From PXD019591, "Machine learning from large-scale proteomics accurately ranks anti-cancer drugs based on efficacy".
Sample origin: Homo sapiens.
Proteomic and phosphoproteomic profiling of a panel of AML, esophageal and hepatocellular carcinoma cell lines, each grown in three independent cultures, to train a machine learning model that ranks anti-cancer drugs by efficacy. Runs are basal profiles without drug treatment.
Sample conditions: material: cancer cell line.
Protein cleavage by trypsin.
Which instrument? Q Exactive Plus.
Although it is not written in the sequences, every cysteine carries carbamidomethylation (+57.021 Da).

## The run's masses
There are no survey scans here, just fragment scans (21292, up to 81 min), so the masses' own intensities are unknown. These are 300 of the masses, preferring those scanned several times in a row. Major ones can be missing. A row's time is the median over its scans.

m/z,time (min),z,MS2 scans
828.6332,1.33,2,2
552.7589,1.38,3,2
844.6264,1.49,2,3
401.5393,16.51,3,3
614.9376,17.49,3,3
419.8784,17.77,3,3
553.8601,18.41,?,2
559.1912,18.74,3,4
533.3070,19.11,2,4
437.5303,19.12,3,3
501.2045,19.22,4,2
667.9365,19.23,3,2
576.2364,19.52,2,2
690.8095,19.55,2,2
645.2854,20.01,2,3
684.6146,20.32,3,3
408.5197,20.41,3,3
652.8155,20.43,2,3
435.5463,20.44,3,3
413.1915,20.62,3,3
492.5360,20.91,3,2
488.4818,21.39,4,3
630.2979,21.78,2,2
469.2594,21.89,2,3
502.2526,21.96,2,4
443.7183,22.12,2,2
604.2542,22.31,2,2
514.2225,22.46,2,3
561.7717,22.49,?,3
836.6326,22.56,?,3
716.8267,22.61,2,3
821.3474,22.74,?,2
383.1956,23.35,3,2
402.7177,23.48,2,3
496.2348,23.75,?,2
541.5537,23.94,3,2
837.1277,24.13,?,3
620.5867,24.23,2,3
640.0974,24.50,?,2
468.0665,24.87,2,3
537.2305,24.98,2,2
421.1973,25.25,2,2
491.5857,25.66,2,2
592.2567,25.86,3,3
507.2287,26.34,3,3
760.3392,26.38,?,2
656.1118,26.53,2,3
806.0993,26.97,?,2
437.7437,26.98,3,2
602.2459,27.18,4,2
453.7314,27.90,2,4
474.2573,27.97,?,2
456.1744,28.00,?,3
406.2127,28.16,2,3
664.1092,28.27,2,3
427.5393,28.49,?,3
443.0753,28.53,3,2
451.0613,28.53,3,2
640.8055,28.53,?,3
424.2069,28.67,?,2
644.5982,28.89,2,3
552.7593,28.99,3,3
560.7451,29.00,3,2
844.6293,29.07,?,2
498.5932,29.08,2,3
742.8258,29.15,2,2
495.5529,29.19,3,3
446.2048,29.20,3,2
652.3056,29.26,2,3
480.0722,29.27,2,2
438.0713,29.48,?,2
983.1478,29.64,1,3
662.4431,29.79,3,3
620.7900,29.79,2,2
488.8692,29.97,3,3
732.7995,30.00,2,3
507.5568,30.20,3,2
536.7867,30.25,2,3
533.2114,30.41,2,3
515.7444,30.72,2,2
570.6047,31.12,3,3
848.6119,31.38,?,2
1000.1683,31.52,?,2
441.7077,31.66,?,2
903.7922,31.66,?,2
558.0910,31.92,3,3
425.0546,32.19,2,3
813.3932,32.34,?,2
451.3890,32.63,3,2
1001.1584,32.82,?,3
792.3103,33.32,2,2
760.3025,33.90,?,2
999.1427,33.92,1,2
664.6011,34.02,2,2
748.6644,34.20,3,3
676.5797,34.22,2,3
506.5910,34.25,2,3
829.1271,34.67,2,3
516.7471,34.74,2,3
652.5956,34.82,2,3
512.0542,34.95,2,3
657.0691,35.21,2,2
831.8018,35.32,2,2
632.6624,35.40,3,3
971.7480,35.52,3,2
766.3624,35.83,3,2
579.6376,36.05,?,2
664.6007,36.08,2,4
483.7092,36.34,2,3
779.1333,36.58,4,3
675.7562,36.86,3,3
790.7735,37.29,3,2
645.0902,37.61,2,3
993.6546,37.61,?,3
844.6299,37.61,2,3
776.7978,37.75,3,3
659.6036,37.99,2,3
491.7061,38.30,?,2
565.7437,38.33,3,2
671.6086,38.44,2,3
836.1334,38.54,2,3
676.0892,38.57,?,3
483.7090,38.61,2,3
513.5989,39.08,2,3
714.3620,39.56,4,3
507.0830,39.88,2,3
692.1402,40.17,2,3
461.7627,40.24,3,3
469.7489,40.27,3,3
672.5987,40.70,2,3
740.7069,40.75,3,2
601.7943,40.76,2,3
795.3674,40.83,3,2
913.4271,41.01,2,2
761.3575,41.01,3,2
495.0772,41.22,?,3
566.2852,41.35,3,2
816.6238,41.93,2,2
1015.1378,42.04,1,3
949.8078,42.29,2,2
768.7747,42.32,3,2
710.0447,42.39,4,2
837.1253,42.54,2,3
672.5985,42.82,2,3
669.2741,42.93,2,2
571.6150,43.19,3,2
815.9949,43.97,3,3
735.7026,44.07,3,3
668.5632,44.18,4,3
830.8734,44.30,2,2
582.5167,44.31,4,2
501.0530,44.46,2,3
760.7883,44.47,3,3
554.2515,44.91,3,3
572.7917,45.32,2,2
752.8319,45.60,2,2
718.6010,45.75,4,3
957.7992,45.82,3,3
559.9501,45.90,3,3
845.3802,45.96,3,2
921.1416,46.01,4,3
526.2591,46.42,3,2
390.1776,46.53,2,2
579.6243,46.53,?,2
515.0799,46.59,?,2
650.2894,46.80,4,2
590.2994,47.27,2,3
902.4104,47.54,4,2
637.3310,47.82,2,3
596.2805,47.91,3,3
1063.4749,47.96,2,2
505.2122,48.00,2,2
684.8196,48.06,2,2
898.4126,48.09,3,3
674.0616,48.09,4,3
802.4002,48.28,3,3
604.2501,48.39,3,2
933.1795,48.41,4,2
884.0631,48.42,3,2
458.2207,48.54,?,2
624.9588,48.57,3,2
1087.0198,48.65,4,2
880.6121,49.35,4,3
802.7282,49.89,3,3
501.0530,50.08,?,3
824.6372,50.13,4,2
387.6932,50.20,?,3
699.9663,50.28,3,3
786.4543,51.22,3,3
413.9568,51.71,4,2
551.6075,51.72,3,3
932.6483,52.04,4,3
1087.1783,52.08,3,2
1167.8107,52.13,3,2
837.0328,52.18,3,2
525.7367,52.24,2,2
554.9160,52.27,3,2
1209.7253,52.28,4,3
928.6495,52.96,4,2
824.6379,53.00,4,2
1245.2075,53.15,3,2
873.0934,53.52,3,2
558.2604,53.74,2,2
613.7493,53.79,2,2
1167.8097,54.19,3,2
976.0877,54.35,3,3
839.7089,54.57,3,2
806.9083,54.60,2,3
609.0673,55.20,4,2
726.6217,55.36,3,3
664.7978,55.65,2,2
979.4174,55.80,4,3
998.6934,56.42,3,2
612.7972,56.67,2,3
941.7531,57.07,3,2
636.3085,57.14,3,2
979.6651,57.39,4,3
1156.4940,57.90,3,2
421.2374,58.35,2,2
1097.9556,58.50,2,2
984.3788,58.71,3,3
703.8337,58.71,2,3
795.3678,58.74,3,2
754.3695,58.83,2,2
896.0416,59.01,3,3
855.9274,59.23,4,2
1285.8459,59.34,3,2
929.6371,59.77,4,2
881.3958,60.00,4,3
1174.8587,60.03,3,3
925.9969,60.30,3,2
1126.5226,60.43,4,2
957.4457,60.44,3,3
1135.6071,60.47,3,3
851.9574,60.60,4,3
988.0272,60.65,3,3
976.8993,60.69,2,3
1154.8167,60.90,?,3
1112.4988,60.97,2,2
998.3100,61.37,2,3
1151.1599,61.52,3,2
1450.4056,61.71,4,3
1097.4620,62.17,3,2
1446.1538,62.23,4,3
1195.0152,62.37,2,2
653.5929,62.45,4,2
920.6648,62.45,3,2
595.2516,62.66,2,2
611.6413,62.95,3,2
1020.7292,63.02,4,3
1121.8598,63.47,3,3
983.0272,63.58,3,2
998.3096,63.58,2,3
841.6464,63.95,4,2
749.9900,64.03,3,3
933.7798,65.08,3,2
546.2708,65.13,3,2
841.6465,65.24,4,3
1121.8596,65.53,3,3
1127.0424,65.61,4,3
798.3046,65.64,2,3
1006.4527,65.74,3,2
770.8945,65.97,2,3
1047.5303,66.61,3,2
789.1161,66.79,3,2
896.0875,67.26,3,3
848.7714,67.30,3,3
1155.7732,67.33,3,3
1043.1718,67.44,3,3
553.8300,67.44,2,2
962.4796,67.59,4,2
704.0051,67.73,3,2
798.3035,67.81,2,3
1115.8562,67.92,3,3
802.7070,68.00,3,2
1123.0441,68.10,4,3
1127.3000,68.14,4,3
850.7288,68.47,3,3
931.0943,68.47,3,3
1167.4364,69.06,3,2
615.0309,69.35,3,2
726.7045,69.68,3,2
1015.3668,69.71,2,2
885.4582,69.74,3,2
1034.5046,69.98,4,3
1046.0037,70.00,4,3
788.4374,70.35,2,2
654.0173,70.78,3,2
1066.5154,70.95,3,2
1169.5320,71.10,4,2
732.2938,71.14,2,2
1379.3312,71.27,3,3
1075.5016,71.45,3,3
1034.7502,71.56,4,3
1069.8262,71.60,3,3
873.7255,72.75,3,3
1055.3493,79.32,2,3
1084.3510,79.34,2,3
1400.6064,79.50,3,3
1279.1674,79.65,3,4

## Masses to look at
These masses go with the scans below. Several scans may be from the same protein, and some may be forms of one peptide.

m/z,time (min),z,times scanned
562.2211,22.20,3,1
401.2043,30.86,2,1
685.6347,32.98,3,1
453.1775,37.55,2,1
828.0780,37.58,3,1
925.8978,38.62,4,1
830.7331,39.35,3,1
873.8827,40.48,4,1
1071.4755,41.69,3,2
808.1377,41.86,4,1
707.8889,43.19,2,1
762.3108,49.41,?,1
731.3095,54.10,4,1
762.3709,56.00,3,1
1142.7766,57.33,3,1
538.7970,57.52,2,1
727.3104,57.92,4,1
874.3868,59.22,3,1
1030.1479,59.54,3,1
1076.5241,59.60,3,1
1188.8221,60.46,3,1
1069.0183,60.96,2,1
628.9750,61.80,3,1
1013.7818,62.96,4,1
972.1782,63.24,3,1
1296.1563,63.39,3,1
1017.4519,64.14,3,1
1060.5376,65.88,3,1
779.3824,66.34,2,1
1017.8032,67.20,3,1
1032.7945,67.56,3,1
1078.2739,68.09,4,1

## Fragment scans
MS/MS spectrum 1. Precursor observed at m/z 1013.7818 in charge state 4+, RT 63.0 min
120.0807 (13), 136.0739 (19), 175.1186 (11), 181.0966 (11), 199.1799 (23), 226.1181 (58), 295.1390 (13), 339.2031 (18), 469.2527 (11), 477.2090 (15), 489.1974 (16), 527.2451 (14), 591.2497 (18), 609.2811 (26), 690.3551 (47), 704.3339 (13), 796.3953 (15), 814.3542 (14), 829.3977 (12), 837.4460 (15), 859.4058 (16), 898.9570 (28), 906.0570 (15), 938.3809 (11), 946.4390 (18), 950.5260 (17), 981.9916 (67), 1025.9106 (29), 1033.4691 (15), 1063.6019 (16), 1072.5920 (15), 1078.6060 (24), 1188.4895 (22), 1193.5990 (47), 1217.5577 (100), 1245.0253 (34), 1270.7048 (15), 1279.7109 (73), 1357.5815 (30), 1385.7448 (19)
Peak identities: 837.4460 -> y7+, 950.5260 -> y8+, 1063.6019 -> y9+, 1385.7448 -> y12+, 1279.7109 -> y23++, 1025.9106 -> y28+++, 796.3953 -> b8+, 1270.7048 -> y23-H2O++, 120.0807 -> imm(F)
Leading candidate: QASPQNLGT[+79.9663]PGLLHPQTSPLLHSLVGQHILSVQQFTK
Probability: 25%
Alternative assignments: QASPQNLGTPGLLHPQTS[+79.9663]PLLHSLVGQHILSVQQFTK (15%); QAS[+79.9663]PQNLGTPGLLHPQTSPLLHSLVGQHILSVQQFTK (10%)
From: Multifunctional protein CAD (CAD, P27708), if the peptide is right

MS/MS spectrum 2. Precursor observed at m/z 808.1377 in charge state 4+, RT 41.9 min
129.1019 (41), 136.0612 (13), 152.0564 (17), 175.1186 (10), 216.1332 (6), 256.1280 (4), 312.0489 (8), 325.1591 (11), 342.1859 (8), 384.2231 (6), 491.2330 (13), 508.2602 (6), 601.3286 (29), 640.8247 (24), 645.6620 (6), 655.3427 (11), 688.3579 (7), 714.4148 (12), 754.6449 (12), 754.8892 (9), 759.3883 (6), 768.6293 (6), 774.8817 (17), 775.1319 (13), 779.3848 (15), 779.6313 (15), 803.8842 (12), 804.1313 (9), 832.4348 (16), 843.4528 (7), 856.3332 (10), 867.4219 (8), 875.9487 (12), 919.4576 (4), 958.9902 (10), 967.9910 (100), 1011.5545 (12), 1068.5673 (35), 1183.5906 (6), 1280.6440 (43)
Peak identities: 175.1186 -> y1+, 601.3286 -> y5+, 714.4148 -> y6+, 843.4528 -> y7+, 1068.5673 -> y10+, 1183.5906 -> y11+, 1280.6440 -> y12+, 640.8247 -> y12++, 832.4348 -> y16++, 875.9487 -> y17++, 919.4576 -> y18++, 967.9910 -> y19++, 645.6620 -> y19+++, 688.3579 -> y20+++, 342.1859 -> b3+, 958.9902 -> y19-H2O++, 325.1591 -> b3-NH3+, 508.2602 -> b5-H3PO4+, 803.8842 -> precursor-NH3++++, 216.1332 -> internal-SK, 256.1280 -> internal-SPA, 384.2231 -> internal-PASK, 804.1313 -> precursor-NH3++++ M+1
Leading candidate: QGRPS[+79.9663]PTS[+79.9663]PVKPSSPASKPDGPAELPLTDR
Probability: 80%
Alternative assignments: QGRPS[+79.9663]PT[+79.9663]SPVKPSSPASKPDGPAELPLTDR (10%); QGRPSPT[+79.9663]S[+79.9663]PVKPSSPASKPDGPAELPLTDR (5%)
From: Rap guanine nucleotide exchange factor 1 (RAPGEF1, Q13905)

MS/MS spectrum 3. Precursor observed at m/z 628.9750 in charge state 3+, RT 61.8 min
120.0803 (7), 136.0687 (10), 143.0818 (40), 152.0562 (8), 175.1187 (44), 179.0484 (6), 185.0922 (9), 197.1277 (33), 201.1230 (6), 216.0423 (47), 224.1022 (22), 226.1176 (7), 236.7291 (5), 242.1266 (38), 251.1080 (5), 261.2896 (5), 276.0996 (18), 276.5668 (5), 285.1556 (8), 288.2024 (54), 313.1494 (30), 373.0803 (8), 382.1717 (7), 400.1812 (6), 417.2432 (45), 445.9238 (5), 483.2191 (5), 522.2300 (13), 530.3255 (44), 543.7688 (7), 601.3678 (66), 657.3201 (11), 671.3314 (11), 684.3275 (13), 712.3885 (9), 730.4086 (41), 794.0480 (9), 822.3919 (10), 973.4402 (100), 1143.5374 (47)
Peak identities: 175.1187 -> y1+, 288.2024 -> y2+, 417.2432 -> y3+, 530.3255 -> y4+, 601.3678 -> y5+, 730.4086 -> y6+, 973.4402 -> y7+, 543.7688 -> y8++, 1143.5374 -> y9+, 822.3919 -> y15++, 143.0818 -> b2+, 712.3885 -> y6-H2O+, 657.3201 -> y11-H2O++, 185.0922 -> internal-PS, 197.1277 -> internal-VP, 313.1494 -> internal-PSGA, 373.0803 -> internal-Y[+79.9663]E, 400.1812 -> internal-PSGAS, 216.0423 -> imm(Y(ph))
Leading candidate: AAVPSGASTGIY[+79.9663]EALELR
Probability: 99%
From: Alpha-enolase (ENO1, P06733) (or a close relative)

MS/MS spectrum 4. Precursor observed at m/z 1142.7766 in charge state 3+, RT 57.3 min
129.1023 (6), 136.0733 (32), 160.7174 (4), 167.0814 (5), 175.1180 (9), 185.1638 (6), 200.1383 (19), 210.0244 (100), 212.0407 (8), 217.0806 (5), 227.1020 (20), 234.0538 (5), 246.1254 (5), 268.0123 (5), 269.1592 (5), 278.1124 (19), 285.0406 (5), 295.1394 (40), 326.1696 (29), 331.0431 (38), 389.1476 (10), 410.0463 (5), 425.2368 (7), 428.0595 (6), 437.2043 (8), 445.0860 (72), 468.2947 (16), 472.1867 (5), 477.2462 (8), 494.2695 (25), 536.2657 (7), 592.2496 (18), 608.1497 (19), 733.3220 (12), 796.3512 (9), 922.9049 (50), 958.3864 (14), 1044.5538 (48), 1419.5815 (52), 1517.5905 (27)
Peak identities: no assignments
Leading candidate: unassigned

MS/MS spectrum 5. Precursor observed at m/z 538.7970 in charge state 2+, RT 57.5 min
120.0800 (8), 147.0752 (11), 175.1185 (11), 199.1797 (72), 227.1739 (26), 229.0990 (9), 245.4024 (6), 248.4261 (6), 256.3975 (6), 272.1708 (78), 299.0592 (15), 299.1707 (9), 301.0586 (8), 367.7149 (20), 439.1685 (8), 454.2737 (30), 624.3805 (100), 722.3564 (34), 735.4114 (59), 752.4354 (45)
Peak identities: 175.1185 -> y1+, 272.1708 -> y2+, 439.1685 -> y3+, 722.3564 -> y6+, 227.1739 -> b2+, 454.2737 -> y4-H3PO4+, 624.3805 -> y6-H3PO4+, 752.4354 -> y7-H3PO4+, 199.1797 -> a2+, 299.1707 -> internal-LQG
Leading candidate: ILQGLLS[+79.9663]PR
Probability: 99%
From: Serine/threonine-protein kinase SIK3 (SIK3, Q9Y2K2)

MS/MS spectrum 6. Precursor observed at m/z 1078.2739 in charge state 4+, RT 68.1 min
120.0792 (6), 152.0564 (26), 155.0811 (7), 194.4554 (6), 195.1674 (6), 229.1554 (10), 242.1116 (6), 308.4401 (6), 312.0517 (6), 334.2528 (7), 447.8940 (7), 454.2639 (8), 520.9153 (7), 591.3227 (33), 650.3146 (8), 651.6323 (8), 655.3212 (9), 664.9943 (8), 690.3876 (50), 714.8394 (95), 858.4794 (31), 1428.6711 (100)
Peak identities: 655.3212 -> y5+, 1428.6711 -> y12+, 714.8394 -> y12++, 242.1116 -> b2+, 454.2639 -> b4+, 591.3227 -> b5+, 690.3876 -> b6+, 858.4794 -> b8+, 155.0811 -> internal-PG, 120.0792 -> imm(F)
Leading candidate: [+42.0106]-AQVLHVPAPFPGTPGPAS[+79.9663]PPAFPAKDPDPPYSVETPYGYR
Probability: 40%
Alternative assignments: [+42.0106]-AQVLHVPAPFPGT[+79.9663]PGPASPPAFPAKDPDPPYSVETPYGYR (20%)
From: KN motif and ankyrin repeat domain-containing protein 2 (KANK2, Q63ZY3), if the peptide is right

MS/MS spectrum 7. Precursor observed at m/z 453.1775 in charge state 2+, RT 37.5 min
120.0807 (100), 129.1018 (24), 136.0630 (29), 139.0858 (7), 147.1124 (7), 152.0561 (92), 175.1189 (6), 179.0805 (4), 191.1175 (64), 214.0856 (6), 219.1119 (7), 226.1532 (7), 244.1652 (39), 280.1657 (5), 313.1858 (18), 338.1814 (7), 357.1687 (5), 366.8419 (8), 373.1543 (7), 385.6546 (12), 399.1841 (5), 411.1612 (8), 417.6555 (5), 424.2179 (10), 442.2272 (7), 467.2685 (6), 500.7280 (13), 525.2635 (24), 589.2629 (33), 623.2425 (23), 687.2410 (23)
Peak identities: 147.1124 -> y1+, 244.1652 -> y2+, 411.1612 -> y3+, 687.2410 -> y5+, 417.6555 -> y6++, 219.1119 -> b2+, 129.1018 -> y1-H2O+, 226.1532 -> y2-H2O+, 313.1858 -> y3-H3PO4+, 442.2272 -> y4-H3PO4+, 589.2629 -> y5-H3PO4+, 623.2425 -> y5-CH4SO+, 191.1175 -> a2+, 120.0807 -> imm(F)
Leading candidate: AFM[+15.9949]ES[+79.9663]PK
Probability: 99%
From: Proliferation marker protein Ki-67 (MKI67, P46013)

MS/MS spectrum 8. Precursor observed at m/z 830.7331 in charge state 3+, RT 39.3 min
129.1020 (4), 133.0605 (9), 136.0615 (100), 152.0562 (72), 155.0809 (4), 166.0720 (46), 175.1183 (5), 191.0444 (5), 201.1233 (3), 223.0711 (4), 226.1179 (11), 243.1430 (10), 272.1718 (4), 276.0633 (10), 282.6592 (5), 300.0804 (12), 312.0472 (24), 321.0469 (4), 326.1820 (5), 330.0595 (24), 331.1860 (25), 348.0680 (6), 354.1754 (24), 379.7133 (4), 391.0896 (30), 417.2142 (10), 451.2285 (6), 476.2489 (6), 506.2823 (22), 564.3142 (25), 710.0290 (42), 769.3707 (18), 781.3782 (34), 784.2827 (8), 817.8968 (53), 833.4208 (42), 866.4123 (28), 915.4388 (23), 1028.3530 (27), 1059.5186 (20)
Peak identities: 175.1183 -> y1+, 272.1718 -> y2+, 506.2823 -> y4+, 833.4208 -> y7+, 417.2142 -> y7++, 1059.5186 -> y9+, 155.0809 -> b2+, 226.1179 -> b3+, 354.1754 -> b4+, 451.2285 -> b5+, 564.3142 -> b6+, 769.3707 -> y14-H3PO4++, 817.8968 -> y15-H3PO4++, 326.1820 -> a4+, 476.2489 -> internal-PPPPS
Leading candidate: PGAQPLPPPPPSQS[+79.9663]PEPTEPHPR
Probability: 90%
Alternative assignments: PGAQPLPPPPPS[+79.9663]QSPEPTEPHPR (10%)
From: Methyl-CpG-binding domain protein 1 (MBD1, Q9UIS9)

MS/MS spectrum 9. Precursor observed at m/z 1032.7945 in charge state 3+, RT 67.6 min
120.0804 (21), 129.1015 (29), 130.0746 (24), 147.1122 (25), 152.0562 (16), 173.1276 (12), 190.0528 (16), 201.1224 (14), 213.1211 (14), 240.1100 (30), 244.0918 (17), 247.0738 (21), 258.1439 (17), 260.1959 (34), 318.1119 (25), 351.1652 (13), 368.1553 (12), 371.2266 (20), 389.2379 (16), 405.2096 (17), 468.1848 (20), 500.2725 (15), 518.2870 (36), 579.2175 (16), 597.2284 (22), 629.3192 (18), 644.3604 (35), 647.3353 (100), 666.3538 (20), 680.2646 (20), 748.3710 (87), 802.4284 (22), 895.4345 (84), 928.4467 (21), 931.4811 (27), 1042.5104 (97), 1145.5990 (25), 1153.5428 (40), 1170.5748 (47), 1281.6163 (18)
Peak identities: 147.1122 -> y1+, 260.1959 -> y2+, 389.2379 -> y3+, 748.3710 -> y6+, 895.4345 -> y7+, 1042.5104 -> y8+, 1170.5748 -> y9+, 258.1439 -> b2+, 405.2096 -> b3+, 518.2870 -> b4+, 647.3353 -> b5+, 129.1015 -> y1-H2O+, 371.2266 -> y3-H2O+, 500.2725 -> y4-H2O+, 1153.5428 -> y9-NH3+, 1281.6163 -> y10-NH3+, 629.3192 -> b5-H2O+, 928.4467 -> b8-H3PO4+, 244.0918 -> internal-DQ, 120.0804 -> imm(F)
Leading candidate: KEFLEPDS[+79.9663]WETLDQQQFFTEEELK
Probability: 65%
Alternative assignments: KEFLEPDSWET[+79.9663]LDQQQFFTEEELK (35%)
From: Nucleobindin-2 (NUCB2, P80303)

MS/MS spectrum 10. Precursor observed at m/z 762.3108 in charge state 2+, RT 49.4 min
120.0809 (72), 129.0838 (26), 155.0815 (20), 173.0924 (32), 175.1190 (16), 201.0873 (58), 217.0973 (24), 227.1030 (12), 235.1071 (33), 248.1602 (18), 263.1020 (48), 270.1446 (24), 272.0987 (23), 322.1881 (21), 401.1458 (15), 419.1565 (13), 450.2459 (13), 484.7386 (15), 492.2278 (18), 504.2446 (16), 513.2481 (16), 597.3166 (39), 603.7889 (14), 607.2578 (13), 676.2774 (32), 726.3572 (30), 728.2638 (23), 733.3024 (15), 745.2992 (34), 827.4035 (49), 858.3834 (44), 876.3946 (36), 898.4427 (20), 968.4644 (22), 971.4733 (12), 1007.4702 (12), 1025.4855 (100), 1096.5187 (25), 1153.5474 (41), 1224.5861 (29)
Peak identities: 248.1602 -> y2+, 492.2278 -> y4+, 607.2578 -> y5+, 263.1020 -> b2+, 676.2774 -> y6-H3PO4+, 876.3946 -> y8-H3PO4+, 419.1565 -> b4-H2O+, 235.1071 -> a2+, 120.0809 -> imm(F)
Leading candidate: FDSSLLSS[+79.9663]DDETK
Probability: 60%
Alternative assignments: FDSSLLS[+79.9663]SDDETK (30%)
From: DNA excision repair protein ERCC-5 (ERCC5, P28715)

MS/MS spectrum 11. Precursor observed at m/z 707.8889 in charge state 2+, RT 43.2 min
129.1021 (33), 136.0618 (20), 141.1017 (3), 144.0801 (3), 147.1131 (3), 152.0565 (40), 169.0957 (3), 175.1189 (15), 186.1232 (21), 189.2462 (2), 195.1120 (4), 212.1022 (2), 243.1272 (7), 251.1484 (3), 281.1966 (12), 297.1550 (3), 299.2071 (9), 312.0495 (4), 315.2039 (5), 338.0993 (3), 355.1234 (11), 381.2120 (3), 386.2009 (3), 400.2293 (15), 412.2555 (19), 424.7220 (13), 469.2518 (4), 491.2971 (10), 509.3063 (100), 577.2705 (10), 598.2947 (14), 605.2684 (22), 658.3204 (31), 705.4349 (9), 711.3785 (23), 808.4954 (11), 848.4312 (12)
Peak identities: 147.1131 -> y1+, 315.2039 -> y3+, 412.2555 -> y4+, 509.3063 -> y5+, 186.1232 -> b2+, 299.2071 -> b3+, 129.1021 -> y1-H2O+, 705.4349 -> y7-H3PO4+, 169.0957 -> b2-NH3+, 281.1966 -> b3-H2O+, 808.4954 -> b8-H3PO4+
Leading candidate: GKLEAIIT[+79.9663]PPPAK
Probability: 99%
From: Core histone macro-H2A.1 (MACROH2A1, O75367)

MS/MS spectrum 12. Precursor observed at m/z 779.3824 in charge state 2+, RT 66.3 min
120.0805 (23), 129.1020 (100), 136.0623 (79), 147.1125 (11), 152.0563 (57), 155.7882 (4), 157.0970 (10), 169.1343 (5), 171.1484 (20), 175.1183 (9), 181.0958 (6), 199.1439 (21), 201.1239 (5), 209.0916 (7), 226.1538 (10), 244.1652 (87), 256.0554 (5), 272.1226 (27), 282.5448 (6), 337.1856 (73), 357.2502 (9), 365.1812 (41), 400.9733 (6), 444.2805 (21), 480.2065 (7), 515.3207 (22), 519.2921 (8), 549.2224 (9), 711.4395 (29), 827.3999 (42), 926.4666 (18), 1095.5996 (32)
Peak identities: 147.1125 -> y1+, 244.1652 -> y2+, 357.2502 -> y3+, 444.2805 -> y4+, 515.3207 -> y5+, 711.4395 -> y7+, 209.0916 -> b2+, 365.1812 -> b4+, 480.2065 -> b5+, 129.1020 -> y1-H2O+, 226.1538 -> y2-H2O+, 1095.5996 -> y11-H3PO4+, 181.0958 -> a2+, 337.1856 -> a4+, 272.1226 -> internal-GVD
Leading candidate: [-17.0265]-QPGVDSLS[+79.9663]PVASLPK
Probability: 75%
Alternative assignments: [-17.0265]-QPGVDS[+79.9663]LSPVASLPK (25%)
From: Zinc finger MYM-type protein 2 (ZMYM2, Q9UBW7)

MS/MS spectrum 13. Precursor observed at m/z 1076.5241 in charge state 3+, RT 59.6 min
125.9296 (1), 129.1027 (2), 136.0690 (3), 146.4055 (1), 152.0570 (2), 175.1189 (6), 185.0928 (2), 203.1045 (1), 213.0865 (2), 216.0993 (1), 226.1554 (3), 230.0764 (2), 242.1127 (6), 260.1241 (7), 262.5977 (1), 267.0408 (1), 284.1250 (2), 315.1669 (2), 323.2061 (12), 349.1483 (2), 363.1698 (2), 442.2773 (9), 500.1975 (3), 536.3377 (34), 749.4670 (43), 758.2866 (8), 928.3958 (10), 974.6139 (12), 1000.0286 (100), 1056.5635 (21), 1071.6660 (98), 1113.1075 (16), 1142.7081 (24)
Peak identities: 175.1189 -> y1+, 442.2773 -> y4+, 749.4670 -> y7+, 974.6139 -> y9+, 1071.6660 -> y10+, 536.3377 -> y10++, 1142.7081 -> y11+, 1000.0286 -> y19++, 1056.5635 -> y20++, 1113.1075 -> y21++, 203.1045 -> b2+, 260.1241 -> b3+, 185.0928 -> b2-H2O+, 242.1127 -> b3-H2O+, 213.0865 -> internal-PD, 216.0993 -> internal-SQ, 226.1554 -> internal-PK, 284.1250 -> internal-PDA, 323.2061 -> internal-PPK, 500.1975 -> internal-PDATD
Leading candidate: TTGMSQS[+79.9663]TELLPDATDEEVAPPKPPLPGIR
Probability: 40%
Alternative assignments: TTGMS[+79.9663]QSTELLPDATDEEVAPPKPPLPGIR (35%); TTGMSQST[+79.9663]ELLPDATDEEVAPPKPPLPGIR (10%)
From: Rap guanine nucleotide exchange factor 1 (RAPGEF1, Q13905)

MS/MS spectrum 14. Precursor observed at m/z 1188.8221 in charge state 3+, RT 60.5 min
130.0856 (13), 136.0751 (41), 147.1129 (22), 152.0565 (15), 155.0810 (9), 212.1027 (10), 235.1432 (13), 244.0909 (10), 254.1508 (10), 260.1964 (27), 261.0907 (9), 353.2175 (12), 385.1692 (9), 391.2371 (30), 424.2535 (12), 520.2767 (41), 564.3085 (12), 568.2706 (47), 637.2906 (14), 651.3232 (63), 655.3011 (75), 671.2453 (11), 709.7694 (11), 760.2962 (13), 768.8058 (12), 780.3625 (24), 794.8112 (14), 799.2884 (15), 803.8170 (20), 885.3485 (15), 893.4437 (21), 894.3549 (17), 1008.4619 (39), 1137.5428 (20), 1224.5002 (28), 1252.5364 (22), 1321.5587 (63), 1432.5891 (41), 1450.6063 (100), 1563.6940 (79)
Peak identities: 147.1129 -> y1+, 260.1964 -> y2+, 391.2371 -> y3+, 520.2767 -> y4+, 651.3232 -> y5+, 780.3625 -> y6+, 893.4437 -> y7+, 1008.4619 -> y8+, 1252.5364 -> y10+, 568.2706 -> b5+, 655.3011 -> b6+, 1224.5002 -> b11+, 130.0856 -> y1-NH3+, 1321.5587 -> y11-H3PO4+, 1450.6063 -> y12-H3PO4+, 1563.6940 -> y13-H3PO4+, 637.2906 -> b6-H2O+, 768.8058 -> b14-H2O++, 894.3549 -> b16-NH3++, 212.1027 -> internal-PN, 244.0909 -> internal-NE, 261.0907 -> internal-EM, 136.0751 -> imm(Y)
Leading candidate: STEHLSPNDNENDTSYVIES[+79.9663]DEDLEMEMLK
Probability: 99%
From: Bifunctional 3'-5' exonuclease/ATP-dependent helicase WRN (WRN, Q14191)

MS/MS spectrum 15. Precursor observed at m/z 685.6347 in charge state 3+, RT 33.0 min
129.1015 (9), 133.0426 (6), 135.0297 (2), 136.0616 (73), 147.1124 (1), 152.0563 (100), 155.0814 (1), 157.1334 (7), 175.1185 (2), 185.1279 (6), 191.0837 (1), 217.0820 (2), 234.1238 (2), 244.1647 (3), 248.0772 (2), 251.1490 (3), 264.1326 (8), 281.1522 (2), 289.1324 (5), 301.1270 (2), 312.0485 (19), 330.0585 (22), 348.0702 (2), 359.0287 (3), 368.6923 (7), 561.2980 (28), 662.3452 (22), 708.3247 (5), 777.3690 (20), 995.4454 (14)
Peak identities: 175.1185 -> y1+, 561.2980 -> y5+, 281.1522 -> y5++, 662.3452 -> y6+, 777.3690 -> y7+, 995.4454 -> y9+, 708.3247 -> y13++, 185.1279 -> b2+, 368.6923 -> b7-H3PO4++, 157.1334 -> a2+, 133.0426 -> imm(C(cam))
Leading candidate: IACKS[+79.9663]PPPESMDTPTSTR
Probability: 90%
From: Proliferation marker protein Ki-67 (MKI67, P46013)

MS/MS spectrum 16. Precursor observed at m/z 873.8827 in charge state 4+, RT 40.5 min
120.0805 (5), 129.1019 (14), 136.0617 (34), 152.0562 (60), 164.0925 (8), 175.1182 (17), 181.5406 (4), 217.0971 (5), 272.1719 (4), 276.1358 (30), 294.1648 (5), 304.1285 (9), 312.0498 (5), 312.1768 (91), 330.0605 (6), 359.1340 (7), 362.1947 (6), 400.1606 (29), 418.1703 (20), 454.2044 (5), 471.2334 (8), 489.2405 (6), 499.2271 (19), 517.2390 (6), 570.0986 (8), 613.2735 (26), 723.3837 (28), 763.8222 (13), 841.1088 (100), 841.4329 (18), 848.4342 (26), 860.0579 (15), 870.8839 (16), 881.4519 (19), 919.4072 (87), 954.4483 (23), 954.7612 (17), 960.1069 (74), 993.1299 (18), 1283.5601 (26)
Peak identities: 175.1182 -> y1+, 312.1768 -> y2+, 723.3837 -> y6+, 362.1947 -> y6++, 881.4519 -> y8+, 870.8839 -> y16++, 919.4072 -> y17++, 613.2735 -> y17+++, 960.1069 -> y28+++, 993.1299 -> y29+++, 294.1648 -> y2-H2O+, 304.1285 -> b3-H3PO4+, 418.1703 -> b4-H3PO4+, 517.2390 -> b5-H3PO4+, 120.0805 -> imm(F)
Leading candidate: SS[+79.9663]FNVSDVARPEAAGSPPEEGGCTEGTPAKDHR
Probability: 40%
Alternative assignments: S[+79.9663]SFNVSDVARPEAAGSPPEEGGCTEGTPAKDHR (35%); SSFNVSDVARPEAAGS[+79.9663]PPEEGGCTEGTPAKDHR (10%)
From: Rho GTPase-activating protein 45 (ARHGAP45, Q92619)

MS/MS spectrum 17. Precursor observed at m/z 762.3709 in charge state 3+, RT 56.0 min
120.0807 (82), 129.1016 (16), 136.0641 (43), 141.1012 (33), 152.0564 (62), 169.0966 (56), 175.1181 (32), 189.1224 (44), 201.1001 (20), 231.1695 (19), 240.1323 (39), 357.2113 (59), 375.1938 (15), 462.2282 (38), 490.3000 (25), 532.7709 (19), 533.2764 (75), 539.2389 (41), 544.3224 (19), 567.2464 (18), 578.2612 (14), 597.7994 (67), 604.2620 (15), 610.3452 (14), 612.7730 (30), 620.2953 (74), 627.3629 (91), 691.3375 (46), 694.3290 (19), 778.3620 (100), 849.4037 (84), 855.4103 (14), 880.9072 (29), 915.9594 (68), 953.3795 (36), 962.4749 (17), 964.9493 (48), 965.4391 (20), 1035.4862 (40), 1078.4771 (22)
Peak identities: 189.1224 -> y2+, 357.2113 -> y4+, 953.3795 -> b8+, 880.9072 -> b16++, 964.9493 -> b18++, 855.4103 -> b8-H3PO4+, 915.9594 -> b18-H3PO4++
Leading candidate: KS[+79.9663]PTMEQAVQTASAHLPAPAAV
Probability: 50%
Alternative assignments: KSPT[+79.9663]MEQAVQTASAHLPAPAAV (10%)
From: Protein LSM14 homolog A (LSM14A, Q8ND56), if the peptide is right

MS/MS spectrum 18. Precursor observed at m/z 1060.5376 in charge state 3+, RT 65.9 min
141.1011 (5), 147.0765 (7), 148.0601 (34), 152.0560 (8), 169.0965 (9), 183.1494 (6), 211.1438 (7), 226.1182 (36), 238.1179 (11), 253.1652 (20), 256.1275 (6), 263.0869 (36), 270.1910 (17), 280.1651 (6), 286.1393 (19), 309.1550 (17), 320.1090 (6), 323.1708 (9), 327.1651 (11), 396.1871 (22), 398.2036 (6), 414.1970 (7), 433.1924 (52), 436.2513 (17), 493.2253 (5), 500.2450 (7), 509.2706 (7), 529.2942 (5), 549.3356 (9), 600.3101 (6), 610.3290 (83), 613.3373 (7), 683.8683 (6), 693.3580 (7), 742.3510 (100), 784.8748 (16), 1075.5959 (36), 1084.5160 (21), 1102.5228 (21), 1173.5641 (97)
Peak identities: 148.0601 -> y1+, 263.0869 -> y2+, 320.1090 -> y3+, 433.1924 -> y4+, 270.1910 -> b2+, 1102.5228 -> b10+, 1173.5641 -> b11+, 253.1652 -> b2-NH3+, 610.3290 -> b6-H3PO4+, 493.2253 -> b9-H2O++, 1084.5160 -> b10-H2O+, 1075.5959 -> b11-H3PO4+, 784.8748 -> b16-H2O++, 141.1011 -> internal-AP-CO, 169.0965 -> internal-AP, 183.1494 -> internal-LP-CO, 211.1438 -> internal-LP, 226.1182 -> internal-PQ, 238.1179 -> internal-PAS-H2O, 256.1275 -> internal-PAS, 286.1393 -> internal-LGD, 323.1708 -> internal-PQP, 327.1651 -> internal-APAS, 414.1970 -> internal-PASAS, 436.2513 -> internal-LPQP, 549.3356 -> internal-PQPIL
Leading candidate: IRPSSS[+79.9663]PPTVAPASASLPQPILSNQGILGDE
Probability: 60%
Alternative assignments: IRPSS[+79.9663]SPPTVAPASASLPQPILSNQGILGDE (15%); IRPS[+79.9663]SSPPTVAPASASLPQPILSNQGILGDE (10%)
From: Isoform 4 of Nischarin (NISCH, Q9Y2I1-4)

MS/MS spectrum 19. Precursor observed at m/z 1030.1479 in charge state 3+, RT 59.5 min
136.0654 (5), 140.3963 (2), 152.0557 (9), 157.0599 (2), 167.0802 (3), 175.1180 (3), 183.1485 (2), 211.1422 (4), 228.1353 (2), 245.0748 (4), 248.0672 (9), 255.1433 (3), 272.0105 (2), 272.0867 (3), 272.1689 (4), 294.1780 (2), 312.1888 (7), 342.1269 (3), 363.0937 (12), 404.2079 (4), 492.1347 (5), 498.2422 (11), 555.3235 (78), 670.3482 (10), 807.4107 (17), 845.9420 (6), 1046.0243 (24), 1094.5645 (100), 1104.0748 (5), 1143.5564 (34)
Peak identities: 175.1180 -> y1+, 272.1689 -> y2+, 555.3235 -> y5+, 670.3482 -> y6+, 807.4107 -> y7+, 404.2079 -> y7++, 845.9420 -> y15++, 1143.5564 -> y20++, 248.0672 -> b2+, 363.0937 -> b3+, 492.1347 -> b4+, 255.1433 -> y2-NH3+, 1046.0243 -> y19-H3PO4++, 1094.5645 -> y20-H3PO4++, 183.1485 -> internal-PL-CO, 211.1422 -> internal-PL, 245.0748 -> internal-DE, 294.1780 -> internal-PLT-H2O, 312.1888 -> internal-PLT, 342.1269 -> internal-DEP
Leading candidate: SCDEPLTPPPHS[+79.9663]PTSMLQLIHDPVSPR
Probability: 85%
From: Lysine-specific demethylase 2A (KDM2A, Q9Y2K7)

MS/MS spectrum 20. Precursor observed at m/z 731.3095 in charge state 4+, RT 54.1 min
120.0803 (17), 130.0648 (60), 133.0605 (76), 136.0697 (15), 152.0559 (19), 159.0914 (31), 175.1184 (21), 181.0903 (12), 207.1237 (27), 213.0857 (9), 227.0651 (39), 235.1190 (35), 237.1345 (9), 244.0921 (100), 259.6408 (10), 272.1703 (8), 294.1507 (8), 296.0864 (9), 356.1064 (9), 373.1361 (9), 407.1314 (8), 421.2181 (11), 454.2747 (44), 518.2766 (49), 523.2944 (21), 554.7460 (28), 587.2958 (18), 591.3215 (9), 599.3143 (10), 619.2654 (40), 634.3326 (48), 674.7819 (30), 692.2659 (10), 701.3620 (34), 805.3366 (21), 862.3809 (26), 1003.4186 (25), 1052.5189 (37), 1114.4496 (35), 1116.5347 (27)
Peak identities: 175.1184 -> y1+, 421.2181 -> y3+, 518.2766 -> y4+, 259.6408 -> y4++, 244.0921 -> b2+, 373.1361 -> b3+, 805.3366 -> b13++, 454.2747 -> y4-CH4SO+, 587.2958 -> y5-H3PO4+, 294.1507 -> y5-H3PO4++, 1116.5347 -> y10-H3PO4+, 227.0651 -> b2-NH3+, 356.1064 -> b3-NH3+, 120.0803 -> imm(F), 159.0914 -> imm(W)
Leading candidate: DQEPDVHYDFEPHVSANAWS[+79.9663]PVM[+15.9949]R
Probability: 90%
From: Rho GTPase-activating protein 45 (ARHGAP45, Q92619)

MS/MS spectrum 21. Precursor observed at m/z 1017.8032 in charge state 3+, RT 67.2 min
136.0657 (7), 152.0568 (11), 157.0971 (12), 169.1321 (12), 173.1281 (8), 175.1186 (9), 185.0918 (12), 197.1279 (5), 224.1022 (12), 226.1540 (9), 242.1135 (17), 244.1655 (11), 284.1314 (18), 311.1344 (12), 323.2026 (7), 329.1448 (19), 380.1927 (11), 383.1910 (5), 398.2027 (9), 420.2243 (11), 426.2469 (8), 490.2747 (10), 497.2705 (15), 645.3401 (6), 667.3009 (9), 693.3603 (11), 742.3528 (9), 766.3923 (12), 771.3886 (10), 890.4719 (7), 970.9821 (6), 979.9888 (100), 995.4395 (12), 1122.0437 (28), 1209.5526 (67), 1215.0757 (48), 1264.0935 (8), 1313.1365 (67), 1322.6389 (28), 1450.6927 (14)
Peak identities: 175.1186 -> y1+, 490.2747 -> y4+, 766.3923 -> y6+, 1209.5526 -> y10+, 1322.6389 -> y11+, 1450.6927 -> y12+, 979.9888 -> y16++, 185.0918 -> b2+, 242.1135 -> b3+, 329.1448 -> b4+, 970.9821 -> y16-H2O++, 1122.0437 -> y20-H3PO4++, 1215.0757 -> y22-H3PO4++, 1313.1365 -> y24-H3PO4++, 224.1022 -> b3-H2O+, 311.1344 -> b4-H2O+, 995.4395 -> b12-H3PO4+, 157.0971 -> a2+, 169.1321 -> internal-PV-CO, 197.1279 -> internal-PV, 226.1540 -> internal-PK, 383.1910 -> internal-PVGE
Leading candidate: SPGSPVGEGTGS[+79.9663]PPKWQIGEQEFEALMR
Probability: 75%
Alternative assignments: SPGSPVGEGT[+79.9663]GSPPKWQIGEQEFEALMR (15%)
From: Alpha-adducin (ADD1, P35611)

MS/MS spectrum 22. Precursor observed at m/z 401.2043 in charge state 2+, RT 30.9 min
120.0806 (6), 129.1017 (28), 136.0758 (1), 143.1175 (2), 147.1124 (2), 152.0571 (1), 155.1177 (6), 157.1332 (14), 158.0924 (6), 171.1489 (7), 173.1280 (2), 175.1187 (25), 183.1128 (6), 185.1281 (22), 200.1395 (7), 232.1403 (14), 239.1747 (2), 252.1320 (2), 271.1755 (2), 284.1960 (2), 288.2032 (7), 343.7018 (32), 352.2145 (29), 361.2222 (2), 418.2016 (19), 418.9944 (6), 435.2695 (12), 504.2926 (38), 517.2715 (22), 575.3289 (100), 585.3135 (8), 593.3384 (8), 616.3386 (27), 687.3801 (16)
Peak identities: no assignments
Leading candidate: no peptide assigned

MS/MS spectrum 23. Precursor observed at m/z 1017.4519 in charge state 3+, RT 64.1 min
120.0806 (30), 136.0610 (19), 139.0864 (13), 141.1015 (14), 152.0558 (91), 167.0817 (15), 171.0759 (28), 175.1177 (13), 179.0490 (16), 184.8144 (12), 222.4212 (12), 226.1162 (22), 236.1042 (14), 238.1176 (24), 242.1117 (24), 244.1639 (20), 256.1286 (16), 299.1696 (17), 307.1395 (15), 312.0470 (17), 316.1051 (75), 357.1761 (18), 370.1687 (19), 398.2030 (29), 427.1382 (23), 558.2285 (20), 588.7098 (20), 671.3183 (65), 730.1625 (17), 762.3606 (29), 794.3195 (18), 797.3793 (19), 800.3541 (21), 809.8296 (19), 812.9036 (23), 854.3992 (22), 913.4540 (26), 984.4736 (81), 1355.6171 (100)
Peak identities: 179.0490 -> y1+, 316.1051 -> y2+, 558.2285 -> y4+, 671.3183 -> y5+, 800.3541 -> y6+, 913.4540 -> y7+, 984.4736 -> y8+, 1355.6171 -> y13+, 762.3606 -> y15++, 357.1761 -> b4+, 427.1382 -> y3-H2O+, 171.0759 -> b2-H2O+, 242.1117 -> b3-H2O+, 797.3793 -> b10-H2O+, 226.1162 -> internal-PAG, 238.1176 -> internal-APS-H2O, 256.1286 -> internal-APS, 398.2030 -> internal-PSAAA
Leading candidate: STAPSAAASASASAAASS[+79.9663]PAGGGAEALELLEHC
Probability: 20%
Alternative assignments: STAPS[+79.9663]AAASASASAAASSPAGGGAEALELLEHC (15%); STAPSAAAS[+79.9663]ASASAAASSPAGGGAEALELLEHC (15%); S[+79.9663]TAPSAAASASASAAASSPAGGGAEALELLEHC (10%)
From: Transcription intermediary factor 1-beta (TRIM28, Q13263), if the peptide is right

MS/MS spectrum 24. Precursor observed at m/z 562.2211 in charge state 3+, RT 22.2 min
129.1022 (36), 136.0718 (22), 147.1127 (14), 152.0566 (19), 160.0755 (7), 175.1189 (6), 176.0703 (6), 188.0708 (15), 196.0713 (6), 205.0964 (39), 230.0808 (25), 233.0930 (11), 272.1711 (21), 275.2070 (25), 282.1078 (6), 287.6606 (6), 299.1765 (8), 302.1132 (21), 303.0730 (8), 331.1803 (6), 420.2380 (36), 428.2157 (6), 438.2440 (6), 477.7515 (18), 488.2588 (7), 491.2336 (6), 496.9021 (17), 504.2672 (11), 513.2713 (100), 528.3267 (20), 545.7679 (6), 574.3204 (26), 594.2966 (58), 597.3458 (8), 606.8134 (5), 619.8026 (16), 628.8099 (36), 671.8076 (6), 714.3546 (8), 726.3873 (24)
Peak identities: 147.1127 -> y1+, 275.2070 -> y2+, 574.3204 -> y5+, 287.6606 -> y5++, 331.1803 -> y6++, 488.2588 -> y9++, 545.7679 -> y10++, 594.2966 -> y11++, 129.1022 -> y1-H2O+, 628.8099 -> y12-H3PO4++, 233.0930 -> b2-H3PO4+, 303.0730 -> a2+, 428.2157 -> internal-PSDK
Leading candidate: S[+79.9663]YS[+79.9663]PDGKESPSDKK
Probability: 95%
From: Matrin-3 (MATR3, P43243)

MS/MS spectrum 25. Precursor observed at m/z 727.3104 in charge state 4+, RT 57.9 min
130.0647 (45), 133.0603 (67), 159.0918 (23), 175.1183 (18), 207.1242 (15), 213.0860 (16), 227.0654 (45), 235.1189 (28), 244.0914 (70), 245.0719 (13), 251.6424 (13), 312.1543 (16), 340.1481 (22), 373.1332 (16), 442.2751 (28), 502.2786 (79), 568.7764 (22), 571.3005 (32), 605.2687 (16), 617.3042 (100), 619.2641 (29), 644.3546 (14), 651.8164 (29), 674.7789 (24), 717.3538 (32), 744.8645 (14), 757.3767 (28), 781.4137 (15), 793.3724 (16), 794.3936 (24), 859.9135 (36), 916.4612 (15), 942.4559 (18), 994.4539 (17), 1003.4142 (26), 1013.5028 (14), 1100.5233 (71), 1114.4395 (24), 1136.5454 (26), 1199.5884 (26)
Relative to scan 20, the neutral mass is about 16.00 Da lighter. Recurring here: scan 20's b2+, b3+ and y1+. Shifted by that mass, divided by the ion's charge: that scan's y4+ to 502.2786, y4++ to 251.6424.
Peak identities: 175.1183 -> y1+, 502.2786 -> y4+, 251.6424 -> y4++, 244.0914 -> b2+, 373.1332 -> b3+, 571.3005 -> y5-H3PO4+, 757.3767 -> y6-H3PO4+, 942.4559 -> y8-H3PO4+, 1100.5233 -> y10-H3PO4+, 1199.5884 -> y11-H3PO4+, 717.3538 -> y13-H3PO4++, 994.4539 -> y17-H3PO4++, 227.0654 -> b2-NH3+, 207.1242 -> internal-PH-CO, 213.0860 -> internal-PD, 235.1189 -> internal-PH, 312.1543 -> internal-PDV, 159.0918 -> imm(W)
Leading candidate: DQEPDVHYDFEPHVSANAWS[+79.9663]PVMR
Probability: 99%
From: Rho GTPase-activating protein 45 (ARHGAP45, Q92619)

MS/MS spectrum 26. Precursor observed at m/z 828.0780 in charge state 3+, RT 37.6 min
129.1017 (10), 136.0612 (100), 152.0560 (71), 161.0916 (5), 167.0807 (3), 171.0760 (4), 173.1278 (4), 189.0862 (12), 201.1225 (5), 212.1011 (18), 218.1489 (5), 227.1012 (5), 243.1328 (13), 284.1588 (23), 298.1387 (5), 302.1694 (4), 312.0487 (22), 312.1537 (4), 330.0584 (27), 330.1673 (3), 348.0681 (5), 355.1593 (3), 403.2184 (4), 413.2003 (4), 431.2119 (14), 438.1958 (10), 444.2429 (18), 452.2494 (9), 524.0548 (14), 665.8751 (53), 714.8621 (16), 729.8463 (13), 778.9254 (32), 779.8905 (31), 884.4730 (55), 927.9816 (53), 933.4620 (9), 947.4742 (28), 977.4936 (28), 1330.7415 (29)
Peak identities: 218.1489 -> y2+, 444.2429 -> y4+, 714.8621 -> y12++, 933.4620 -> y16++, 189.0862 -> b2+, 302.1694 -> b3+, 431.2119 -> b4+, 129.1017 -> y1-H2O+, 201.1225 -> y2-NH3+, 330.1673 -> y3-NH3+, 1330.7415 -> y12-H3PO4+, 665.8751 -> y12-H3PO4++, 778.9254 -> y14-H3PO4++, 884.4730 -> y16-H3PO4++, 927.9816 -> y17-H3PO4++, 171.0760 -> b2-H2O+, 284.1588 -> b3-H2O+, 413.2003 -> b4-H2O+, 161.0916 -> a2+, 403.2184 -> a4+, 212.1011 -> internal-PN, 227.1012 -> internal-PE, 243.1328 -> internal-LE, 298.1387 -> internal-PEA, 438.1958 -> internal-PNPE, 452.2494 -> internal-PPEK
Leading candidate: TSLEVSPNPEPPEKPVRT[+79.9663]PEAK
Probability: 90%
From: Bridging integrator 2 (BIN2, Q9UBW5)

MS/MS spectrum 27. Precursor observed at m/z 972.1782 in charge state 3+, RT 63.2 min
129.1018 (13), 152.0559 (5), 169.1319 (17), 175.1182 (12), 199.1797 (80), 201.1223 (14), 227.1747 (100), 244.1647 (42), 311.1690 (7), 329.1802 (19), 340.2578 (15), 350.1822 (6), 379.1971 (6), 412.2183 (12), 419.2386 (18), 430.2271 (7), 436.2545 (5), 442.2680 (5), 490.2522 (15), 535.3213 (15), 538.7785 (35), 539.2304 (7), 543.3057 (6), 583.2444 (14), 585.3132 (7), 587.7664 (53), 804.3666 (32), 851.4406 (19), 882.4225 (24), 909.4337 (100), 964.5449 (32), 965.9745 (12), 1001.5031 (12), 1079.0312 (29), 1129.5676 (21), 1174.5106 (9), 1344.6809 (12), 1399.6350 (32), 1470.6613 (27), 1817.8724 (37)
Peak identities: 244.1647 -> y2+, 583.2444 -> y5+, 882.4225 -> y8+, 1399.6350 -> y13+, 1470.6613 -> y14+, 804.3666 -> y15++, 1817.8724 -> y17+, 909.4337 -> y17++, 965.9745 -> y18++, 1001.5031 -> y19++, 1344.6809 -> y26++, 227.1747 -> b2+, 340.2578 -> b3+, 129.1018 -> y1-H2O+, 199.1797 -> a2+, 201.1223 -> internal-LS, 311.1690 -> internal-LSQ-H2O, 329.1802 -> internal-LSQ, 419.2386 -> internal-PLHA, 430.2271 -> internal-LSQT, 442.2680 -> internal-LLSQ
Leading candidate: ILLSQTTGVAIPLHASSLDDVSLAST[+79.9663]PK
Probability: 65%
Alternative assignments: ILLSQTTGVAIPLHASSLDDVSLAS[+79.9663]TPK (20%)
From: Nucleoprotein TPR (TPR, P12270)

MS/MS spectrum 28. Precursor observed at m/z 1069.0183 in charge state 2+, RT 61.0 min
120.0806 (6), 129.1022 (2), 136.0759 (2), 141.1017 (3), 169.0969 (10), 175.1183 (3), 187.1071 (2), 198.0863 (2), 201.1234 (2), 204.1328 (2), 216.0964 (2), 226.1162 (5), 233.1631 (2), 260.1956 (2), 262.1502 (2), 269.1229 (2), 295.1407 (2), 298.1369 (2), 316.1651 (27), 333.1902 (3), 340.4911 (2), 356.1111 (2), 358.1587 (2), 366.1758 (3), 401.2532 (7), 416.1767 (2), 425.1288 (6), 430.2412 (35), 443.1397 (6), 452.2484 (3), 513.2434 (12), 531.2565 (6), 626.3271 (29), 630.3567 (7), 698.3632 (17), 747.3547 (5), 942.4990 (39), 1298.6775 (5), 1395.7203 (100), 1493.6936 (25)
Peak identities: 175.1183 -> y1+, 262.1502 -> y2+, 333.1902 -> y3+, 430.2412 -> y4+, 630.3567 -> y6+, 942.4990 -> y9+, 1493.6936 -> y14+, 747.3547 -> y14++, 216.0964 -> b3+, 531.2565 -> b6+, 316.1651 -> y3-NH3+, 1298.6775 -> y13-H3PO4+, 1395.7203 -> y14-H3PO4+, 698.3632 -> y14-H3PO4++, 198.0863 -> b3-H2O+, 295.1407 -> b4-H2O+, 366.1758 -> b5-H2O+, 513.2434 -> b6-H2O+, 626.3271 -> b7-H2O+, 141.1017 -> internal-PA-CO, 169.0969 -> internal-PA, 201.1234 -> internal-SL, 226.1162 -> internal-PQ, 120.0806 -> imm(F)
Leading candidate: GGTPAFLPSSLS[+79.9663]PQSSLPASR
Probability: 70%
Alternative assignments: GGTPAFLPSS[+79.9663]LSPQSSLPASR (15%); GGTPAFLPS[+79.9663]SLSPQSSLPASR (15%)
From: PDZ and LIM domain protein 2 (PDLIM2, Q96JY6)

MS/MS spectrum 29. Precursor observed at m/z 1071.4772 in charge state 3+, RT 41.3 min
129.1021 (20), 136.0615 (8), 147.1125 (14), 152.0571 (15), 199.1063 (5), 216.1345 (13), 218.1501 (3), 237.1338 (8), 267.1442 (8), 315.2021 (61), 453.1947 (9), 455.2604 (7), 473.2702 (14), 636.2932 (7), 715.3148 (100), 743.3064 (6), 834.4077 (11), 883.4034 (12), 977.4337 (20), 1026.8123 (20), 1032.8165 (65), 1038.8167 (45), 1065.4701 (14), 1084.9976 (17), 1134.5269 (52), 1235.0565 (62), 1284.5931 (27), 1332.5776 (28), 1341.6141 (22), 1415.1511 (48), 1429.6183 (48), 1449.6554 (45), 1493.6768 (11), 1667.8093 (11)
Peak identities: 147.1125 -> y1+, 218.1501 -> y2+, 315.2021 -> y3+, 473.2702 -> y5+, 977.4337 -> y10+, 1332.5776 -> y13+, 1429.6183 -> y14+, 715.3148 -> y14++, 1084.9976 -> y22++, 1134.5269 -> y23++, 216.1345 -> b2+, 743.3064 -> b6+, 636.2932 -> b11++, 129.1021 -> y1-H2O+, 455.2604 -> y5-H2O+, 1493.6768 -> y30-H3PO4++, 199.1063 -> b2-NH3+, 883.4034 -> b17-H2O++, 1038.8167 -> precursor-H3PO4+++, 1065.4701 -> precursor-H2O+++, 453.1947 -> internal-PPEE
Leading candidate: KSS[+79.9663]FNVSDVARPEAAGSPPEEGGCTEGTPAK
Probability: 60%
Alternative assignments: KS[+79.9663]SFNVSDVARPEAAGSPPEEGGCTEGTPAK (20%); KSSFNVS[+79.9663]DVARPEAAGSPPEEGGCTEGTPAK (10%)
From: Rho GTPase-activating protein 45 (ARHGAP45, Q92619)

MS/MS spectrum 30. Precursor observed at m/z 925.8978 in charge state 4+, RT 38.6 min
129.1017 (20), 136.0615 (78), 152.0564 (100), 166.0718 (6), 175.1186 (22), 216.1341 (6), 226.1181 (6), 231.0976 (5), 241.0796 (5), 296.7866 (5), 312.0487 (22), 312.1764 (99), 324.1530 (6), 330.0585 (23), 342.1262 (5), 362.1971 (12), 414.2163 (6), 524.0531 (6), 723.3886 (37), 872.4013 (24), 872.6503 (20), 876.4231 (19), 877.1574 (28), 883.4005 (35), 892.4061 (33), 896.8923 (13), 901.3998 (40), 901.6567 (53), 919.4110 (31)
Peak identities: 175.1186 -> y1+, 312.1764 -> y2+, 723.3886 -> y6+, 362.1971 -> y6++, 919.4110 -> y17++, 216.1341 -> b2+, 883.4005 -> b17-H3PO4++, 901.3998 -> precursor-H3PO4++++, 324.1530 -> internal-PPE, 901.6567 -> precursor-H3PO4++++ M+1
Leading candidate: KSS[+79.9663]FNVSDVARPEAAGS[+79.9663]PPEEGGCTEGTPAKDHR
Probability: 20%
Alternative assignments: KSSFNVS[+79.9663]DVARPEAAGS[+79.9663]PPEEGGCTEGTPAKDHR (20%); KS[+79.9663]SFNVSDVARPEAAGS[+79.9663]PPEEGGCTEGTPAKDHR (5%)
From: Rho GTPase-activating protein 45 (ARHGAP45, Q92619), if the peptide is right

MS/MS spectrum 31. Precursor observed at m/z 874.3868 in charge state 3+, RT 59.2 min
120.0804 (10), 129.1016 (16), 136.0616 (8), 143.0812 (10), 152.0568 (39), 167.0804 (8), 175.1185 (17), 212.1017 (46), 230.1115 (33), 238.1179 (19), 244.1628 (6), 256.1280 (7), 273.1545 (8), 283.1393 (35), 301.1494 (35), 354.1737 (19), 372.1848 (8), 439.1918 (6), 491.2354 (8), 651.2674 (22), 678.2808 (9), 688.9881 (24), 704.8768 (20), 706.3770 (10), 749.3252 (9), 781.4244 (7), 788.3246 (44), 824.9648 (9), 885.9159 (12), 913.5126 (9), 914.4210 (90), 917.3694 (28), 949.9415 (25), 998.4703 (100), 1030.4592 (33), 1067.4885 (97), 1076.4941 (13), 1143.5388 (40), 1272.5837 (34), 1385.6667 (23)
Peak identities: 175.1185 -> y1+, 491.2354 -> y4+, 651.2674 -> y5+, 788.3246 -> y6+, 917.3694 -> y7+, 1030.4592 -> y8+, 1143.5388 -> y9+, 1272.5837 -> y10+, 1385.6667 -> y11+, 885.9159 -> y16++, 914.4210 -> y17++, 949.9415 -> y18++, 998.4703 -> y19++, 230.1115 -> b3+, 301.1494 -> b4+, 372.1848 -> b5+, 1076.4941 -> y21-H3PO4++, 212.1017 -> b3-H2O+, 283.1393 -> b4-H2O+, 354.1737 -> b5-H2O+, 1067.4885 -> b14-H3PO4+, 273.1545 -> a4+, 143.0812 -> internal-AA
Leading candidate: ASAAASS[+79.9663]PAGGGAEALELLEHCGVCR
Probability: 90%
Alternative assignments: ASAAAS[+79.9663]SPAGGGAEALELLEHCGVCR (10%)
From: Transcription intermediary factor 1-beta (TRIM28, Q13263)

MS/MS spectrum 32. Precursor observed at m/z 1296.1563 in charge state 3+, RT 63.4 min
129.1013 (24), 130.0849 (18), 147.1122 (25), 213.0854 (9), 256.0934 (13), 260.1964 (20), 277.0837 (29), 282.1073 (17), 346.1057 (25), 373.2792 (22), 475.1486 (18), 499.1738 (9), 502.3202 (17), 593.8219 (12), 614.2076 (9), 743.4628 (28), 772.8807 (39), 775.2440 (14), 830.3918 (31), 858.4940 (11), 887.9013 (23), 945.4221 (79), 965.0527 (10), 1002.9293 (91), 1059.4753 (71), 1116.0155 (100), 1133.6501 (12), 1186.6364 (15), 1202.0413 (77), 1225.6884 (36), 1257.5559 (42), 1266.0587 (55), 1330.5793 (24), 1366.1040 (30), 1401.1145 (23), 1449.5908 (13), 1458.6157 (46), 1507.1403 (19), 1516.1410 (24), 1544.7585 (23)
Peak identities: 147.1122 -> y1+, 260.1964 -> y2+, 373.2792 -> y3+, 502.3202 -> y4+, 743.4628 -> y6+, 858.4940 -> y7+, 1186.6364 -> y10+, 593.8219 -> y10++, 1544.7585 -> y13+, 772.8807 -> y13++, 830.3918 -> y14++, 887.9013 -> y15++, 945.4221 -> y16++, 1002.9293 -> y17++, 1059.4753 -> y18++, 1116.0155 -> y19++, 1202.0413 -> y21++, 277.0837 -> b2+, 129.1013 -> y1-H2O+, 130.0849 -> y1-NH3+, 1257.5559 -> y22-H2O++, 1401.1145 -> y25-H3PO4++, 1458.6157 -> y26-H3PO4++, 1516.1410 -> y27-H3PO4++, 213.0854 -> b2-CH4SO+, 346.1057 -> b3-H3PO4+, 475.1486 -> b4-H3PO4+, 775.2440 -> b8-H3PO4+
Leading candidate: M[+15.9949]ES[+79.9663]EGGADDS[+79.9663]AEEGDLLDDDDNEDRGDDQLELIK
Probability: 99%
From: Heterogeneous nuclear ribonucleoproteins C1/C2 (HNRNPC, P07910)

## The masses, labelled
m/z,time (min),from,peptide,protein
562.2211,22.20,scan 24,S[+79.9663]YS[+79.9663]PDGKESPSDKK,MATR3
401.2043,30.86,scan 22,unassigned,-
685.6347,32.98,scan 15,IACKS[+79.9663]PPPESMDTPTSTR,MKI67
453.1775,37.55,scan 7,AFM[+15.9949]ES[+79.9663]PK,MKI67
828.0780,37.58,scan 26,TSLEVSPNPEPPEKPVRT[+79.9663]PEAK,BIN2
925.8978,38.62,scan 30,KSS[+79.9663]FNVSDVARPEAAGS[+79.9663]PPEEGGCTEGTPAKDHR (only a guess),"ARHGAP45, if the peptide is right"
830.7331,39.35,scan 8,PGAQPLPPPPPSQS[+79.9663]PEPTEPHPR (site uncertain),MBD1
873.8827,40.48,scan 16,SS[+79.9663]FNVSDVARPEAAGSPPEEGGCTEGTPAKDHR (site uncertain),ARHGAP45
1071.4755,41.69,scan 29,KSS[+79.9663]FNVSDVARPEAAGSPPEEGGCTEGTPAK (site uncertain),ARHGAP45
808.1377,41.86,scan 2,QGRPS[+79.9663]PTS[+79.9663]PVKPSSPASKPDGPAELPLTDR (site uncertain),RAPGEF1
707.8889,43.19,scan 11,GKLEAIIT[+79.9663]PPPAK,MACROH2A1
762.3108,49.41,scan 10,FDSSLLSS[+79.9663]DDETK (site uncertain),ERCC5
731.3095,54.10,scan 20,DQEPDVHYDFEPHVSANAWS[+79.9663]PVM[+15.9949]R,ARHGAP45
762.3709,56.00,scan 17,KS[+79.9663]PTMEQAVQTASAHLPAPAAV (uncertain),"LSM14A, if the peptide is right"
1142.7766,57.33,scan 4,unassigned,-
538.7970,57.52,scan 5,ILQGLLS[+79.9663]PR,SIK3
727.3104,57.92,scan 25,DQEPDVHYDFEPHVSANAWS[+79.9663]PVMR,ARHGAP45
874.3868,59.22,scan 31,ASAAASS[+79.9663]PAGGGAEALELLEHCGVCR (site uncertain),TRIM28
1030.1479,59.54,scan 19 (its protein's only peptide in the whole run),SCDEPLTPPPHS[+79.9663]PTSMLQLIHDPVSPR,KDM2A (rests on one peptide)
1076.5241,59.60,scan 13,TTGMSQS[+79.9663]TELLPDATDEEVAPPKPPLPGIR (site uncertain),RAPGEF1
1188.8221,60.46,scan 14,STEHLSPNDNENDTSYVIES[+79.9663]DEDLEMEMLK,WRN
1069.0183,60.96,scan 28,GGTPAFLPSSLS[+79.9663]PQSSLPASR (site uncertain),PDLIM2
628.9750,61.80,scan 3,AAVPSGASTGIY[+79.9663]EALELR,ENO1 (or a close relative)
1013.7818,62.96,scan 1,QASPQNLGT[+79.9663]PGLLHPQTSPLLHSLVGQHILSVQQFTK (only a guess),"CAD, if the peptide is right"
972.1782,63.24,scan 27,ILLSQTTGVAIPLHASSLDDVSLAST[+79.9663]PK (site uncertain),TPR
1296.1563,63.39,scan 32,M[+15.9949]ES[+79.9663]EGGADDS[+79.9663]AEEGDLLDDDDNEDRGDDQLELIK,HNRNPC
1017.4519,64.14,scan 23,STAPSAAASASASAAASS[+79.9663]PAGGGAEALELLEHC (only a guess),"TRIM28, if the peptide is right"
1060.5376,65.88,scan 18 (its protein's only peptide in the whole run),IRPSSS[+79.9663]PPTVAPASASLPQPILSNQGILGDE (site uncertain),NISCH (rests on one peptide)
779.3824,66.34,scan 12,[-17.0265]-QPGVDSLS[+79.9663]PVASLPK (site uncertain),ZMYM2
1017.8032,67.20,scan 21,SPGSPVGEGTGS[+79.9663]PPKWQIGEQEFEALMR (site uncertain),ADD1
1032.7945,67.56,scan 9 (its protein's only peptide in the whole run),KEFLEPDS[+79.9663]WETLDQQQFFTEEELK (site uncertain),NUCB2 (rests on one peptide)
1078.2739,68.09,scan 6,[+42.0106]-AQVLHVPAPFPGTPGPAS[+79.9663]PPAFPAKDPDPPYSVETPYGYR (only a guess),"KANK2, if the peptide is right"

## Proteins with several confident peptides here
- Scans 2 and 13: 2 peptides of Rap guanine nucleotide exchange factor 1 (RAPGEF1, Q13905). These scans cover residues 210-239 and 247-276 of its 1077 residues.
- Scans 7 and 15: 2 peptides of Proliferation marker protein Ki-67 (MKI67, P46013). These scans cover residues 1675-1681 and 2101-2118 of its 3256 residues.
- Scans 16, 20, 25 and 29: 3 peptides of Rho GTPase-activating protein 45 (ARHGAP45, Q92619). These scans cover residues 550-573 and 576-609 of its 1136 residues. Scan 30 may belong here too.